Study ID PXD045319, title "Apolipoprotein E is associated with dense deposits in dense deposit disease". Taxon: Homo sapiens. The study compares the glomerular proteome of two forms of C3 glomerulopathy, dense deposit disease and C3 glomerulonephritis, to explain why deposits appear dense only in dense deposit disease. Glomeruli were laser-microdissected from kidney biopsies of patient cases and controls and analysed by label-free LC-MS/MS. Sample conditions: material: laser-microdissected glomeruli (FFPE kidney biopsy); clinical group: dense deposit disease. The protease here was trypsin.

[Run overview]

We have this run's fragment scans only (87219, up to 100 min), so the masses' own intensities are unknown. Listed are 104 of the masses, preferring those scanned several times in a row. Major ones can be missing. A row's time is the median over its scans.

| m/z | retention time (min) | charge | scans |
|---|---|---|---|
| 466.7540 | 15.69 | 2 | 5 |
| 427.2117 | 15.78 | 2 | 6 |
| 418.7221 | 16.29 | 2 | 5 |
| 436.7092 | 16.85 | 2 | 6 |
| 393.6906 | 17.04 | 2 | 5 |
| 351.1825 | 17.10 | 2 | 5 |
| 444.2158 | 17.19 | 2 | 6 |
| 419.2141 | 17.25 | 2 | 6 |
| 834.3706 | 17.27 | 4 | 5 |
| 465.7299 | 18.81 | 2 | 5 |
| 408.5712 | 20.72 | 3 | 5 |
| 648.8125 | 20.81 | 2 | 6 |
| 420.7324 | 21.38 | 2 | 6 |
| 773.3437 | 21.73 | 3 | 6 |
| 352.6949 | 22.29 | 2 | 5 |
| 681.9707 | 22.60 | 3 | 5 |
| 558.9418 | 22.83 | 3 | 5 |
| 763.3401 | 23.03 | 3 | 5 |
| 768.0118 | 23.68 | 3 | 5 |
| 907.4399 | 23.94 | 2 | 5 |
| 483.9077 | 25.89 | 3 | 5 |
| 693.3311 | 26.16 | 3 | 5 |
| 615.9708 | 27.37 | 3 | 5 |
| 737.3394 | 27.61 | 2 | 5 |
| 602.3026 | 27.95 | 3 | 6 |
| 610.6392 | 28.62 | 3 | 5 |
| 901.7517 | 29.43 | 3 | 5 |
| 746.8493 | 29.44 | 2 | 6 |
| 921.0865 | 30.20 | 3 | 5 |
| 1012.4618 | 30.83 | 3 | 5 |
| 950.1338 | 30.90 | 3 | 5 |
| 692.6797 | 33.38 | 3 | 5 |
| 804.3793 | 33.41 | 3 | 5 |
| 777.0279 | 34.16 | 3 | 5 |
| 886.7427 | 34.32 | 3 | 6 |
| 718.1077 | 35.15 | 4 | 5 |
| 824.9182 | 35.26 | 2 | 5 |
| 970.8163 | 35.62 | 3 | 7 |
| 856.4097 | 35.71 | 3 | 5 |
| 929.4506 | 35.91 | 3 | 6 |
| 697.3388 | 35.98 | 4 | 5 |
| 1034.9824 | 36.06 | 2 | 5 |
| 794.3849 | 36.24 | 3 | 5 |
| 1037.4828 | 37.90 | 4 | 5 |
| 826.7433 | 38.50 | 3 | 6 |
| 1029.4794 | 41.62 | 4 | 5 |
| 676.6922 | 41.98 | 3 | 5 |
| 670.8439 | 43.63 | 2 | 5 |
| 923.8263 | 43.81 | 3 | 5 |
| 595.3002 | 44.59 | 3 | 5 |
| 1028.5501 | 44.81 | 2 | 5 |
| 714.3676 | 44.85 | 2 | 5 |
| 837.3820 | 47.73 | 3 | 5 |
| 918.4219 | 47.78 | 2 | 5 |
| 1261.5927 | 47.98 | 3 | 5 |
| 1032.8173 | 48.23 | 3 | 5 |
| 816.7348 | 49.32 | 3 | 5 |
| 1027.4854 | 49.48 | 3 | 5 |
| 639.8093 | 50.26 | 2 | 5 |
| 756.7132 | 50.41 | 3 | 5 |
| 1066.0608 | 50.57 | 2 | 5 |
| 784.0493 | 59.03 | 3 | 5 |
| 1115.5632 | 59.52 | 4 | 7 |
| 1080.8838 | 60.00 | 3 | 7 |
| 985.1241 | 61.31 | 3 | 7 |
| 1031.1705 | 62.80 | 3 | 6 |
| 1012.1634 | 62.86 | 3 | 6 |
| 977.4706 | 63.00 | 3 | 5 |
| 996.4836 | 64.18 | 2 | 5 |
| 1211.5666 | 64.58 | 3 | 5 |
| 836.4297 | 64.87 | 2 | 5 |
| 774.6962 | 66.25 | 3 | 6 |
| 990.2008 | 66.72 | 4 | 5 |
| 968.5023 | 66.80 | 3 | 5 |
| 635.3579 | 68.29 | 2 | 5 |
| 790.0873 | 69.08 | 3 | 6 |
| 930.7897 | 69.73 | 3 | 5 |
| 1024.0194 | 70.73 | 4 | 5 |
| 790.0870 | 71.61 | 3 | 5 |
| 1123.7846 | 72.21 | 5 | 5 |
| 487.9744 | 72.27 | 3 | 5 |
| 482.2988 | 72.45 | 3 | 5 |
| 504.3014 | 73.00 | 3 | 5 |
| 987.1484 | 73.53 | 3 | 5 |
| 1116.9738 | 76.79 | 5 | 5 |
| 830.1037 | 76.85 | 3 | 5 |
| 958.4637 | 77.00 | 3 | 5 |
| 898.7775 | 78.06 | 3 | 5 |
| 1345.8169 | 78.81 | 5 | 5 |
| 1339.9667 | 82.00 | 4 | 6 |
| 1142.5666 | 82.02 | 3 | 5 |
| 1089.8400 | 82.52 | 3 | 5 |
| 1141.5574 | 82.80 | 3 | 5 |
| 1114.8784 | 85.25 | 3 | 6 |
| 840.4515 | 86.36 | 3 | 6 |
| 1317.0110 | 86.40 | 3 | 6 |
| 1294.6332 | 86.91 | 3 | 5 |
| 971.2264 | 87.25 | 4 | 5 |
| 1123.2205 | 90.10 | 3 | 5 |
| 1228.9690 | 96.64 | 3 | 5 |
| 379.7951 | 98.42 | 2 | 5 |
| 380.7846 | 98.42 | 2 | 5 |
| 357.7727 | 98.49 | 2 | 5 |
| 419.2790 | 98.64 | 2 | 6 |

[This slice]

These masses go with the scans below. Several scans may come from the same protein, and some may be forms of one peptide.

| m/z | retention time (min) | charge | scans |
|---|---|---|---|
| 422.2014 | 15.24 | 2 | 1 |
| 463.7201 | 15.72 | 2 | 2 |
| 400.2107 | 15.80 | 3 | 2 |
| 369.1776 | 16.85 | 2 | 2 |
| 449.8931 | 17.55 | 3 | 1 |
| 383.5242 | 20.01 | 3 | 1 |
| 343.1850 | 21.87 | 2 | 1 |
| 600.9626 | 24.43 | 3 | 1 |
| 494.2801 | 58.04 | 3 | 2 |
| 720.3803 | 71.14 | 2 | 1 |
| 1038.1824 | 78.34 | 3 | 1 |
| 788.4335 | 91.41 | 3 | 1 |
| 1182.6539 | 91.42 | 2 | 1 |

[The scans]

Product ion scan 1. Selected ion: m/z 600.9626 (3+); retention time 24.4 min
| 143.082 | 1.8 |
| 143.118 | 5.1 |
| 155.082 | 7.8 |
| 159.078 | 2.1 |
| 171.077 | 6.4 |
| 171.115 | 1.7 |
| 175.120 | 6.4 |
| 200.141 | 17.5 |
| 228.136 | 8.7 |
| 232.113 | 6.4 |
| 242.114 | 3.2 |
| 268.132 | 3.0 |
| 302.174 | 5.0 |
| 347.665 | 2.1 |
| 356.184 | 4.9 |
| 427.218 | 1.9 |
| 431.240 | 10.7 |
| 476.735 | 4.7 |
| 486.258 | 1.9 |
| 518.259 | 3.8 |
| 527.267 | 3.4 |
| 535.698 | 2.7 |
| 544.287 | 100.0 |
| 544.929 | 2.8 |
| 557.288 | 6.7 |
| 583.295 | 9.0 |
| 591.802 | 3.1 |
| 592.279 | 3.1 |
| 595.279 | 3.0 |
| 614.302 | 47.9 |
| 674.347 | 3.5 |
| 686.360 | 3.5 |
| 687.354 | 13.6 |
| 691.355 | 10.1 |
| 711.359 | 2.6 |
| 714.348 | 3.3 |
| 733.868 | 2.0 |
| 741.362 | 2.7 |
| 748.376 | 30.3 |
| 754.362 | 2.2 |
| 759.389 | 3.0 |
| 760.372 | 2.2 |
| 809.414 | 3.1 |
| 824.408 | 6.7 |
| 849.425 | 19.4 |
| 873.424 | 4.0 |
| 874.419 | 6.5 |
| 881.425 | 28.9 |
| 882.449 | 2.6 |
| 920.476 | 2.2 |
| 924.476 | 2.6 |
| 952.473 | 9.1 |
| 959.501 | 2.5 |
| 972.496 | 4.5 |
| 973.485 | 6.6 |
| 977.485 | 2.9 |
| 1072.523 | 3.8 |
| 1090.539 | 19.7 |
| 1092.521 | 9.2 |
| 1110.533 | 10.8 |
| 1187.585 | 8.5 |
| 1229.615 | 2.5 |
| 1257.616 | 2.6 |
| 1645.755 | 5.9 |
Top hit: GGRGTQGPP(+15.99)GATGFPGSAGR
Assignment confidence: 0.90
Peak identities: {"143.08": "internal-P(+15.99)G-CO", "155.08": "internal-GP", "159.08": "internal-GT", "171.08": "internal-P(+15.99)G", "175.12": "y1", "242.11": "internal-P(+15.99)GA", "268.13": "internal-GPP(+15.99)", "347.67": "b8-NH3²⁺", "356.18": "b8²⁺", "476.74": "b11²⁺", "518.26": "b12-H2O²⁺", "527.27": "b12²⁺", "544.29": "y6", "557.29": "b6", "614.30": "b7", "691.36": "y7", "711.36": "b8", "748.38": "y8", "824.41": "b9", "849.43": "y9", "881.43": "b10", "920.48": "y10", "952.47": "b11", "977.49": "y11", "1072.52": "y12-H2O", "1090.54": "y12", "1092.52": "b13-H2O", "1110.53": "b13", "1187.59": "y13", "1229.62": "a14", "1257.62": "b14"}

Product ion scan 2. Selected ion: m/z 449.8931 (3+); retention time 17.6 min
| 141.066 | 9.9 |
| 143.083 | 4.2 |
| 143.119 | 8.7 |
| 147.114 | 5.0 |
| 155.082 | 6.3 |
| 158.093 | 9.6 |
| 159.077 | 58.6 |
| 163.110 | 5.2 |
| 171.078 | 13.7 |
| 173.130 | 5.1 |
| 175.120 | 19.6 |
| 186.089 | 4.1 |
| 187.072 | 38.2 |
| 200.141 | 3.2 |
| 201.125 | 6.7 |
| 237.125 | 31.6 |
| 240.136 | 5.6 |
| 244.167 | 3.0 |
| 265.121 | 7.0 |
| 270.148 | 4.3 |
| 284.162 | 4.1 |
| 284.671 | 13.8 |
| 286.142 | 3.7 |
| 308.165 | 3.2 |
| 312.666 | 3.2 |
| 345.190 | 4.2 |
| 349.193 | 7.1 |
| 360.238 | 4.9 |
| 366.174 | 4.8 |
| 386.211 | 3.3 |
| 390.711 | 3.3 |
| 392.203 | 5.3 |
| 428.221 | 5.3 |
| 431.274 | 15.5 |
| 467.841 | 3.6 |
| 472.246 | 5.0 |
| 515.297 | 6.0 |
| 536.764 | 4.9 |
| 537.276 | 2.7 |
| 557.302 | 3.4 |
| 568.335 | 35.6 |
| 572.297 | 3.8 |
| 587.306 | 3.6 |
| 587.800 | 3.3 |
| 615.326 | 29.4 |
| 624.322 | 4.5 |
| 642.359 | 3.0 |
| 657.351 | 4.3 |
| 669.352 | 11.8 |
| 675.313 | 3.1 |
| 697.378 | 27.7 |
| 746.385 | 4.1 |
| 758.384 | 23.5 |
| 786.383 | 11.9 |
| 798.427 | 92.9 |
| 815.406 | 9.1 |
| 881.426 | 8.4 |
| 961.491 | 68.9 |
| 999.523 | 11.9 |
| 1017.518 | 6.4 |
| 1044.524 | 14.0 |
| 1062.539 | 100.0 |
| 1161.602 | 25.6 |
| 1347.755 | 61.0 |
Top hit: DAVTYTEHAK(+57.02)R
Assignment confidence: 0.90
Peak identities: {"158.09": "y1-NH3", "159.08": "a2", "173.13": "internal-VT-CO", "175.12": "y1", "187.07": "b2", "201.13": "internal-VT", "237.13": "internal-TY-CO", "265.12": "internal-TY", "284.67": "y4²⁺", "286.14": "b3", "349.19": "y5²⁺", "360.24": "y2", "390.71": "y6-H2O²⁺", "431.27": "y3", "472.25": "y7-H2O²⁺", "568.34": "y4", "572.30": "y9-H2O²⁺", "697.38": "y5", "798.43": "y6", "961.49": "y7", "1044.52": "y8-H2O", "1062.54": "y8", "1161.60": "y9"}

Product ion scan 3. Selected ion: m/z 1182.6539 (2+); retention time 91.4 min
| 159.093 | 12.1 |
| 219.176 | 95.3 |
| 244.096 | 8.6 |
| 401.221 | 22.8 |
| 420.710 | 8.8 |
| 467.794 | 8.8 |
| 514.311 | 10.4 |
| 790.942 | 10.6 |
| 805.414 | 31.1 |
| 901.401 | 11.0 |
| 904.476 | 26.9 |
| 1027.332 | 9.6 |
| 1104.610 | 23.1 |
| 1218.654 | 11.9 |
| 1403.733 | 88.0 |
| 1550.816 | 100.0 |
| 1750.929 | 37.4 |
Top hit: LTWLVSLFGELSLVSATLEER selected as M+1
Assignment confidence: 0.90
Peak identities: {"159.09": "immonium W", "401.22": "b3", "514.31": "b4", "805.41": "y7", "904.48": "y8", "1104.61": "y10", "1403.73": "y13", "1550.82": "y14", "1750.93": "y16"}

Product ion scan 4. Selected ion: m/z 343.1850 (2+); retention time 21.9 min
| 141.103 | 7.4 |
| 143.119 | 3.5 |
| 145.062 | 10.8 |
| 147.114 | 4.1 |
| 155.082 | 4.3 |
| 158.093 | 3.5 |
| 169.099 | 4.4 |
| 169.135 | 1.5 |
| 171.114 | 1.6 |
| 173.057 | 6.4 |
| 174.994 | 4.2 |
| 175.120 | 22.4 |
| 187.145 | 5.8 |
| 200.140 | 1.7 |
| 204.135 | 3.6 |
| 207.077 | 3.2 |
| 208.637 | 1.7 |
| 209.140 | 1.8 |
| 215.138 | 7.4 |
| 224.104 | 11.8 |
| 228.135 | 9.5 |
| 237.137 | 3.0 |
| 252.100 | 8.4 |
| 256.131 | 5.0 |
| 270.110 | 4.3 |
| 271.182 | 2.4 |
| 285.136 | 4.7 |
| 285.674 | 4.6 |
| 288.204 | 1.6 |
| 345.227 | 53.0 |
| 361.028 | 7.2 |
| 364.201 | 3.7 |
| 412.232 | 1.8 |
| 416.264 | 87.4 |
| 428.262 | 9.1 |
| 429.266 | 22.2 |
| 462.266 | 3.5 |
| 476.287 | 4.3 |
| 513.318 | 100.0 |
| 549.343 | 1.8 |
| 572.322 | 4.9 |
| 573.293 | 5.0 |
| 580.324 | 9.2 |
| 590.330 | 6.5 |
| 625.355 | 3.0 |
Top hit: DGPAGLR
Assignment confidence: 0.99
Peak identities: {"141.10": "internal-PA-CO", "143.12": "internal-GL-CO", "145.06": "a2", "155.08": "internal-GP", "158.09": "y1-NH3", "169.10": "internal-PA", "171.11": "internal-GL", "173.06": "b2", "175.12": "y1", "208.64": "y4²⁺", "252.10": "b3-H2O", "270.11": "b3", "271.18": "y2-NH3", "285.67": "y6²⁺", "288.20": "y2", "345.23": "y3", "416.26": "y4", "513.32": "y5"}

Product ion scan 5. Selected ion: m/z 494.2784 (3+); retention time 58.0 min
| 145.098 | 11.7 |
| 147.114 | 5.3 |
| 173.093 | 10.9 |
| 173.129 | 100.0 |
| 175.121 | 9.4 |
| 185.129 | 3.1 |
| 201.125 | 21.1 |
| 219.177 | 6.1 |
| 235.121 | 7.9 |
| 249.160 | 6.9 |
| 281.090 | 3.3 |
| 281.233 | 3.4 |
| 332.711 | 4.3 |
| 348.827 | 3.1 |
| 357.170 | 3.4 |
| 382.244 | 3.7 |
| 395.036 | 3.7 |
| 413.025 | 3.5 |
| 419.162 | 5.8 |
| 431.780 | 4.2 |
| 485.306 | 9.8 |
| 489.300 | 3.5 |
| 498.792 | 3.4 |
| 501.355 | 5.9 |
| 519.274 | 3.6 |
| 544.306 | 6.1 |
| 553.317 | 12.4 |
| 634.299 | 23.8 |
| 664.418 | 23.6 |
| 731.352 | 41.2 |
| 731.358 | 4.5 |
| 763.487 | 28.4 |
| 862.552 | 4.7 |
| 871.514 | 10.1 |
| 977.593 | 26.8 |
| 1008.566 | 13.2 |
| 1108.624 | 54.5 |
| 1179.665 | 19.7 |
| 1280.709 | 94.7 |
Top hit: TVTAMDVVYALK(+14.02)R
Assignment confidence: 0.85
Peak identities: {"145.10": "internal-TA-CO", "173.09": "internal-TA", "173.13": "a2", "175.12": "y1", "185.13": "internal-AL", "201.13": "b2", "332.71": "y5²⁺", "382.24": "y6²⁺", "419.16": "internal-TAMD", "431.78": "y7²⁺", "489.30": "y8²⁺", "501.36": "y4", "664.42": "y5", "763.49": "y6", "862.55": "y7", "977.59": "y8", "1108.62": "y9", "1179.67": "y10", "1280.71": "y11"}

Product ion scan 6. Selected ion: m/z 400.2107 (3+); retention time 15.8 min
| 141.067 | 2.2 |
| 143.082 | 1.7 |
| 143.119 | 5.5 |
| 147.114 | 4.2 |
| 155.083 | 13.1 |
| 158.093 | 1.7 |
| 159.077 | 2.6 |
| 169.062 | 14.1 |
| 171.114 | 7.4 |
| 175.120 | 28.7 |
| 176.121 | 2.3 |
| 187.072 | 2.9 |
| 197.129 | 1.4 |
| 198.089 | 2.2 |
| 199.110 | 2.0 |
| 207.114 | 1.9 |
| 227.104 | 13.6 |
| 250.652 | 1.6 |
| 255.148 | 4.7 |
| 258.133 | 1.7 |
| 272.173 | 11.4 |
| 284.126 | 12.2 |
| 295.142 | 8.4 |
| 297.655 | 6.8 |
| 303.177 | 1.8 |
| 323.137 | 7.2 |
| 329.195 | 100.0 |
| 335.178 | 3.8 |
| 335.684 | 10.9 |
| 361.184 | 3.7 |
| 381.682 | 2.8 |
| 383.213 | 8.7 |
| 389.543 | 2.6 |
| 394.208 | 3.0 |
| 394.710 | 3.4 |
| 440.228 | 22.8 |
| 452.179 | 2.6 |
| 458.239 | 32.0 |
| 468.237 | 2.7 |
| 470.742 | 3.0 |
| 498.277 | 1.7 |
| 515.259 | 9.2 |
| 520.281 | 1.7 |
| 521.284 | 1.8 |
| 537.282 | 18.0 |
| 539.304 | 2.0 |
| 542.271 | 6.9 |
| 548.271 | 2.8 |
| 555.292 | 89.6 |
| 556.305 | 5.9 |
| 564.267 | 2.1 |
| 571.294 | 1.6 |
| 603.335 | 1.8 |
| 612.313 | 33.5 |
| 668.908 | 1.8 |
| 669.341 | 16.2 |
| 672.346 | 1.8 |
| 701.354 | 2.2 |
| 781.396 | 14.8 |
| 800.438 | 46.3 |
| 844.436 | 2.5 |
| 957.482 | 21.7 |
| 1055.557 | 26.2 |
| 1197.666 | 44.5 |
Top hit: (+57.02)-STERLPGEPR
Assignment confidence: 0.40
Alternatives: STERLPGE(+57.02)PR 0.15; STE(+57.02)RLPGEPR 0.15
Too few site-determining ions to place the modification firmly.
Peak identities under the best match: {"158.09": "y1-NH3", "175.12": "y1", "255.15": "y2-NH3", "272.17": "y2", "284.13": "internal-PGE", "394.21": "p-H2O³⁺", "440.23": "y4-H2O", "458.24": "y4", "537.28": "y5-H2O", "555.29": "y5", "781.40": "b7-NH3"}

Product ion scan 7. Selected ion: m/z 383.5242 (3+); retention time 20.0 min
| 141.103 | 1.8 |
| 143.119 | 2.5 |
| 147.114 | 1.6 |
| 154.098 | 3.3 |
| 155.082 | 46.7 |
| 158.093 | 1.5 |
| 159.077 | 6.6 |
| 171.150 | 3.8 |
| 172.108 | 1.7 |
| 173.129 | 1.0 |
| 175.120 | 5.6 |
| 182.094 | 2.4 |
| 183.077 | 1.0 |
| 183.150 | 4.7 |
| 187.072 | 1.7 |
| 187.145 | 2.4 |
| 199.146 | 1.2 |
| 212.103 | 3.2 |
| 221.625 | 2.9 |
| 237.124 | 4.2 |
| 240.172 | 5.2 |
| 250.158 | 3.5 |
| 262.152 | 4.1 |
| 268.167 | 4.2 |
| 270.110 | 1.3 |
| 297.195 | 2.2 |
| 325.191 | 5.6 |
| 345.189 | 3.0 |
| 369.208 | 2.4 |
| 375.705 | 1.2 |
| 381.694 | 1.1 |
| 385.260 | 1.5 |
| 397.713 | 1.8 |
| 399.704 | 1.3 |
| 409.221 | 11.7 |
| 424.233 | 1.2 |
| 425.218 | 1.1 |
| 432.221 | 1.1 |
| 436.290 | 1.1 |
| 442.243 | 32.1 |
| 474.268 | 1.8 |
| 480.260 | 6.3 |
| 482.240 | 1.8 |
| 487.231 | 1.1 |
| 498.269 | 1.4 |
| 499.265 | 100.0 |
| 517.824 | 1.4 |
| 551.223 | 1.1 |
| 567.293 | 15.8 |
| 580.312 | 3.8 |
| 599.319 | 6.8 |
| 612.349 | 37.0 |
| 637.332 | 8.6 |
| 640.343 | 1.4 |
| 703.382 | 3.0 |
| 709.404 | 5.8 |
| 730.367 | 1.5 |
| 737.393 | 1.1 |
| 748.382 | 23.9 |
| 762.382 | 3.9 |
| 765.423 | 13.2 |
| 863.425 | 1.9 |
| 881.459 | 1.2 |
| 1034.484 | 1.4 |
Top hit: DAVTYTE(+14.02)HAK
Assignment confidence: 0.30
Alternatives: DAVTYTEHAK(+14.02) 0.10
Too few site-determining ions to place the modification firmly.
Peak identities under the best match: {"147.11": "y1", "159.08": "a2", "187.07": "b2", "381.69": "y6²⁺", "432.22": "y7²⁺", "480.26": "y4-H2O", "498.27": "y4", "599.32": "y5", "762.38": "y6", "863.43": "y7"}

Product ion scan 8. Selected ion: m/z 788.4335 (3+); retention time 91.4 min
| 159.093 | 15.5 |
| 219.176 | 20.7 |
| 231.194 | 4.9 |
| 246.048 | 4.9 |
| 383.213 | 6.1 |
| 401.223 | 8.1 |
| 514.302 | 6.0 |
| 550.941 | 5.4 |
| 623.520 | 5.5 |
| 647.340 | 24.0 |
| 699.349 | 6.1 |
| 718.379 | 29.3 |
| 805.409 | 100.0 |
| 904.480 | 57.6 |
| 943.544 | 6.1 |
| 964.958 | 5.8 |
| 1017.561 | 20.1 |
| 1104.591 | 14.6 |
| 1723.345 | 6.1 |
Top hit: LTWLVSLFGELSLVSATLEER
Assignment confidence: 0.90
Peak identities: {"159.09": "immonium W", "383.21": "b3-H2O", "401.22": "b3", "514.30": "b4", "647.34": "y5", "718.38": "y6", "805.41": "y7", "904.48": "y8", "1017.56": "y9", "1104.59": "y10"}

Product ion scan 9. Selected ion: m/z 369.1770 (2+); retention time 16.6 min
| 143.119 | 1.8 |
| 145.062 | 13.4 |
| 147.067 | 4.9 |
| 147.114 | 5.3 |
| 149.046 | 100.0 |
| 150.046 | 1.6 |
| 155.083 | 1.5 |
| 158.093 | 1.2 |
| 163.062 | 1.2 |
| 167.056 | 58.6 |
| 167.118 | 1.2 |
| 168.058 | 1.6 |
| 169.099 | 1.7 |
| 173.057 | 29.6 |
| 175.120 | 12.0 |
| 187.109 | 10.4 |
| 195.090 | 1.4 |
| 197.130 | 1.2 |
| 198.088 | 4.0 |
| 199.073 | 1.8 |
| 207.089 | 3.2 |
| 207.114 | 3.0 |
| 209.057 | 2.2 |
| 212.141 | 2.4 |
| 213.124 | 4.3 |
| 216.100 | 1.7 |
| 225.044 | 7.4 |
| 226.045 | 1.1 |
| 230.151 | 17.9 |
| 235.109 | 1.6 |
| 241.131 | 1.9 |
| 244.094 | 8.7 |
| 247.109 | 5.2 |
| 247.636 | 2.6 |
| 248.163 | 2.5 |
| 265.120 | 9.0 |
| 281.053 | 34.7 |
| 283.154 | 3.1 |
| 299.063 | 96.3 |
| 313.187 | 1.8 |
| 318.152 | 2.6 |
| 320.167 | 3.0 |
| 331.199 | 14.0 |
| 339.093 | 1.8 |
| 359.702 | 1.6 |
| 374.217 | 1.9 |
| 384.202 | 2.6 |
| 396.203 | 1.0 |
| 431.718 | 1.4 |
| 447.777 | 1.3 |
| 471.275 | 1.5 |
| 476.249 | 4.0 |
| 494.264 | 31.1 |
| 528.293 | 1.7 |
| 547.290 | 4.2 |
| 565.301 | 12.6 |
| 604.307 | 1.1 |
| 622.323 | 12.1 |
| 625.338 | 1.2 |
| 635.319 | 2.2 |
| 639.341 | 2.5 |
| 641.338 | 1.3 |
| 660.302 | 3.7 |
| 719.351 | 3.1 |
Top hit: unknown

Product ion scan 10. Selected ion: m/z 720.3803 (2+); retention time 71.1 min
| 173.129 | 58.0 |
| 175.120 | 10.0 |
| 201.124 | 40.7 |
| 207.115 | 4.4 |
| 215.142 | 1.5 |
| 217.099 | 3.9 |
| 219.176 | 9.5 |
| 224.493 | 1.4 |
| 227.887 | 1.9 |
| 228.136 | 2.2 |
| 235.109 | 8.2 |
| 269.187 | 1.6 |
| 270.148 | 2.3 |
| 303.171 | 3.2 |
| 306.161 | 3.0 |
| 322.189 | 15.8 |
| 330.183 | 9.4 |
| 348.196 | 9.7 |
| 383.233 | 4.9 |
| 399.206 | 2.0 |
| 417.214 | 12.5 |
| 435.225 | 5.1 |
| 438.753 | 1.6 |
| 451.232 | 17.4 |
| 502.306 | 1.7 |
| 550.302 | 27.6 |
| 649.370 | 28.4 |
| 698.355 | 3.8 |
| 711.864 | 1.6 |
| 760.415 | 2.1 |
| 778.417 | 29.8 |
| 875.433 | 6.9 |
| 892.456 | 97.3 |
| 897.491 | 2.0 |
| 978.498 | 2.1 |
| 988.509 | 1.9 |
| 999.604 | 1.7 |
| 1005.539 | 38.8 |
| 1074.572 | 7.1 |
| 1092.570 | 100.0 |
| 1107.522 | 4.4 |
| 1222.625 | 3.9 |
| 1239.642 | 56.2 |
Top hit: SLFSLNEVVEFR
Assignment confidence: 0.99
Peak identities: {"173.13": "a2", "175.12": "y1", "201.12": "b2", "207.12": "internal-FS-CO", "217.10": "internal-FS-H2O", "228.14": "internal-LN", "235.11": "internal-FS", "322.19": "y2", "330.18": "b3-H2O", "348.20": "b3", "417.21": "b4-H2O", "435.23": "b4", "451.23": "y3", "550.30": "y4", "649.37": "y5", "711.86": "p-NH3²⁺", "778.42": "y6", "875.43": "y7-NH3", "892.46": "y7", "988.51": "y8-NH3", "1005.54": "y8", "1074.57": "y9-H2O", "1092.57": "y9", "1222.63": "y10-NH3", "1239.64": "y10"}

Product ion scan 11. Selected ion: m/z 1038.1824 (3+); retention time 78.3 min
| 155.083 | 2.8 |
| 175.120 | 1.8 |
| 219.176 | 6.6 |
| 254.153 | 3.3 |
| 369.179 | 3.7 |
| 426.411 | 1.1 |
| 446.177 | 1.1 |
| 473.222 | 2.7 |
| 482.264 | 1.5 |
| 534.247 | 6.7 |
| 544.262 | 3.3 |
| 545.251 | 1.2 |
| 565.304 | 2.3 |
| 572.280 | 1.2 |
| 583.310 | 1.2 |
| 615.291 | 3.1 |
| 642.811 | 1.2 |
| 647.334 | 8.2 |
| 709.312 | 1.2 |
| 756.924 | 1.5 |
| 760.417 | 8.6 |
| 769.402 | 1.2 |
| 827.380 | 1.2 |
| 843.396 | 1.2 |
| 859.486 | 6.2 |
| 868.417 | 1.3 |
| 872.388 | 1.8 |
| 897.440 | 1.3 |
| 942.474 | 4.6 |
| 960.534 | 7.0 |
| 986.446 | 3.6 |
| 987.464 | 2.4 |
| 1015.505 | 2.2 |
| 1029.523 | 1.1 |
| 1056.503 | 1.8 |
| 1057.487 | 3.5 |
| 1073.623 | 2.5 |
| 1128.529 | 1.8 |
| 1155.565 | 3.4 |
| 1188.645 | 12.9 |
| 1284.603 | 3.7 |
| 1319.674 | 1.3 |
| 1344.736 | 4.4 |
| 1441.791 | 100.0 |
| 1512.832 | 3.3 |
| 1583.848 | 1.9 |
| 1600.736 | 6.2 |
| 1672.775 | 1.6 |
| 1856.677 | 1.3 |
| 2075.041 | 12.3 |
Top hit: ALQC(+57.02)AAGGNVNVEMNAAPGVDLTVLLNNMR
Assignment confidence: 0.99
Peak identities: {"155.08": "internal-PG", "175.12": "y1", "254.15": "internal-PGV", "369.18": "internal-PGVD", "473.22": "b4", "482.26": "internal-PGVDL", "534.25": "y4", "544.26": "b5", "583.31": "internal-PGVDLT", "615.29": "b6", "647.33": "y5", "756.92": "y14²⁺", "760.42": "y6", "859.49": "y7", "960.53": "y8", "1056.50": "b11", "1073.62": "y9", "1155.57": "b12", "1188.65": "y10", "1284.60": "b13", "1344.74": "y12", "1441.79": "y13", "1512.83": "y14", "1583.85": "y15", "1600.74": "b16"}

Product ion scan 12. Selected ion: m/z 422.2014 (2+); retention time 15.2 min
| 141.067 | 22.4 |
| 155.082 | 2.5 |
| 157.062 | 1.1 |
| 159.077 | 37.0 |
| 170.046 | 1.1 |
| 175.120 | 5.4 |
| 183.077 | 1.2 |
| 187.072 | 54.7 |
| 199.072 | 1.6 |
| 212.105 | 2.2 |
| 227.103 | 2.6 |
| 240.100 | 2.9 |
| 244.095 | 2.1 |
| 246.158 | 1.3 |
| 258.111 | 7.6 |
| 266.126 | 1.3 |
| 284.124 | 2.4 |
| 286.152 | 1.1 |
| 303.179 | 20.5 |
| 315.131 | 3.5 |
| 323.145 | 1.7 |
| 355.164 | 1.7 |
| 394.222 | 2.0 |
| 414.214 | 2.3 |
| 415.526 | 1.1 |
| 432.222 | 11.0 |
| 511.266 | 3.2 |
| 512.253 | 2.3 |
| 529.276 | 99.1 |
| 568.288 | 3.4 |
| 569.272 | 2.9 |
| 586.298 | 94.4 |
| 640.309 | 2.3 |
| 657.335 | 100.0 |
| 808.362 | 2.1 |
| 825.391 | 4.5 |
Top hit: GEAGPT(+27.99)GAR
Assignment confidence: 0.90
Peak identities: {"155.08": "internal-GP", "159.08": "a2", "175.12": "y1", "187.07": "b2", "227.10": "internal-PT(+27.99)", "240.10": "b3-H2O", "246.16": "y2", "258.11": "b3", "284.12": "internal-GPT(+27.99)", "286.15": "y3-NH3", "303.18": "y3", "315.13": "b4", "355.16": "internal-EAGP", "414.21": "y4-H2O", "432.22": "y4", "511.27": "y5-H2O", "512.25": "y5-NH3", "529.28": "y5", "568.29": "y6-H2O", "569.27": "y6-NH3", "586.30": "y6", "640.31": "y7-NH3", "657.34": "y7"}

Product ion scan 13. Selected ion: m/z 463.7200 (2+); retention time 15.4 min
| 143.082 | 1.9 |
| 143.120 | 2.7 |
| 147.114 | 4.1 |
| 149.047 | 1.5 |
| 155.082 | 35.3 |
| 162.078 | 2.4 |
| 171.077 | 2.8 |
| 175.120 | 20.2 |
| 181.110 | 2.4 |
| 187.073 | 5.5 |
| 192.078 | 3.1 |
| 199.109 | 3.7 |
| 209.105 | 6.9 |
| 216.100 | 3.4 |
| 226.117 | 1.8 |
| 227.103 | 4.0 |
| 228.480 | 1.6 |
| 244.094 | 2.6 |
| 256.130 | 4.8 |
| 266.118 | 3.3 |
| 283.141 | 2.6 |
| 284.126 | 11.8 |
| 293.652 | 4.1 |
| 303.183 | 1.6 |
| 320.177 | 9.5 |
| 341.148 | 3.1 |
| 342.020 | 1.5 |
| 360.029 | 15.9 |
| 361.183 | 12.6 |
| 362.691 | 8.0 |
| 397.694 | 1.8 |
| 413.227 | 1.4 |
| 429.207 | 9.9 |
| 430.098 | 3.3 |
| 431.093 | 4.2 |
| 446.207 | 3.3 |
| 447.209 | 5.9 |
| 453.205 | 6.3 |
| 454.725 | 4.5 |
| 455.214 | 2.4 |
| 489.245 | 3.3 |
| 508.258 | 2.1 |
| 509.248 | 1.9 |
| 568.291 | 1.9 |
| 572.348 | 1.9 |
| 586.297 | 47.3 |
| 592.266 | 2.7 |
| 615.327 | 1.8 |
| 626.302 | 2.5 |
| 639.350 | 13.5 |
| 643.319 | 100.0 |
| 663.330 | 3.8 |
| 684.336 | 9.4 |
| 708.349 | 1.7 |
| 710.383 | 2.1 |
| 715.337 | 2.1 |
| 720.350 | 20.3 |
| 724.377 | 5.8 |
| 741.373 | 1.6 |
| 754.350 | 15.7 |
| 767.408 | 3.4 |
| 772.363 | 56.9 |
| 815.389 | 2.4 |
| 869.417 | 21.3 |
Top hit: GPEGPQGQ(+0.98)R
Assignment confidence: 0.90
Peak identities: {"155.08": "b2", "175.12": "y1", "187.07": "internal-EG", "199.11": "internal-PE-CO", "227.10": "internal-PE", "256.13": "a3", "266.12": "b3-H2O", "283.14": "internal-GPQ", "284.13": "b3", "293.65": "y5²⁺", "341.15": "b4", "361.18": "y3", "455.21": "p-NH3²⁺", "489.25": "y4", "586.30": "y5", "643.32": "y6", "754.35": "y7-H2O", "772.36": "y7", "869.42": "y8"}

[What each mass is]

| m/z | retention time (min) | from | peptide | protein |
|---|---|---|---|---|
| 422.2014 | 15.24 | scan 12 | GEAGPT(+27.99)GAR | COL5A2 (or a close relative) |
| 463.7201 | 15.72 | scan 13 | GPEGPQGQ(+0.98)R | COL5A2 |
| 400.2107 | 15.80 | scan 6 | (+57.02)-STERLPGEPR (only a guess) | AKNA, if the peptide is right |
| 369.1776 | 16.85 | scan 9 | unknown | - |
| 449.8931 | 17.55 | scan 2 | DAVTYTEHAK(+57.02)R | H4C1 |
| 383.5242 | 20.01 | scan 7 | DAVTYTE(+14.02)HAK (only a guess) | H4C1, if the peptide is right |
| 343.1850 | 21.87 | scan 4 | DGPAGLR | COL11A1 (or a close relative) |
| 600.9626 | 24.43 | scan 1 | GGRGTQGPP(+15.99)GATGFPGSAGR | COL5A2 |
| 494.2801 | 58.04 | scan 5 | TVTAMDVVYALK(+14.02)R | H4C1 |
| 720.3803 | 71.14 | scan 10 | SLFSLNEVVEFR | CR1 (or a close relative) |
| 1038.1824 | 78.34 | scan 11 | ALQC(+57.02)AAGGNVNVEMNAAPGVDLTVLLNNMR | KRT27 (or a close relative), a contaminant |
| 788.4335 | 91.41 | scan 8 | LTWLVSLFGELSLVSATLEER | BLVRA |
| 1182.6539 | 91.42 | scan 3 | LTWLVSLFGELSLVSATLEER selected as M+1 | BLVRA |

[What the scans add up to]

- Scans 1, 12 and 13: 3 peptides of Collagen alpha-2(V) chain (COL5A2, P05997). These scans cover residues 387-404 and 897-916 of its 1499 residues. 1 of the peptides could also come from a close relative.
- Scans 2 and 5: 2 peptides of Histone H4 (H4C1, P62805). These scans cover residues 69-79 and 81-93 of its 103 residues. Scan 7 may belong here too.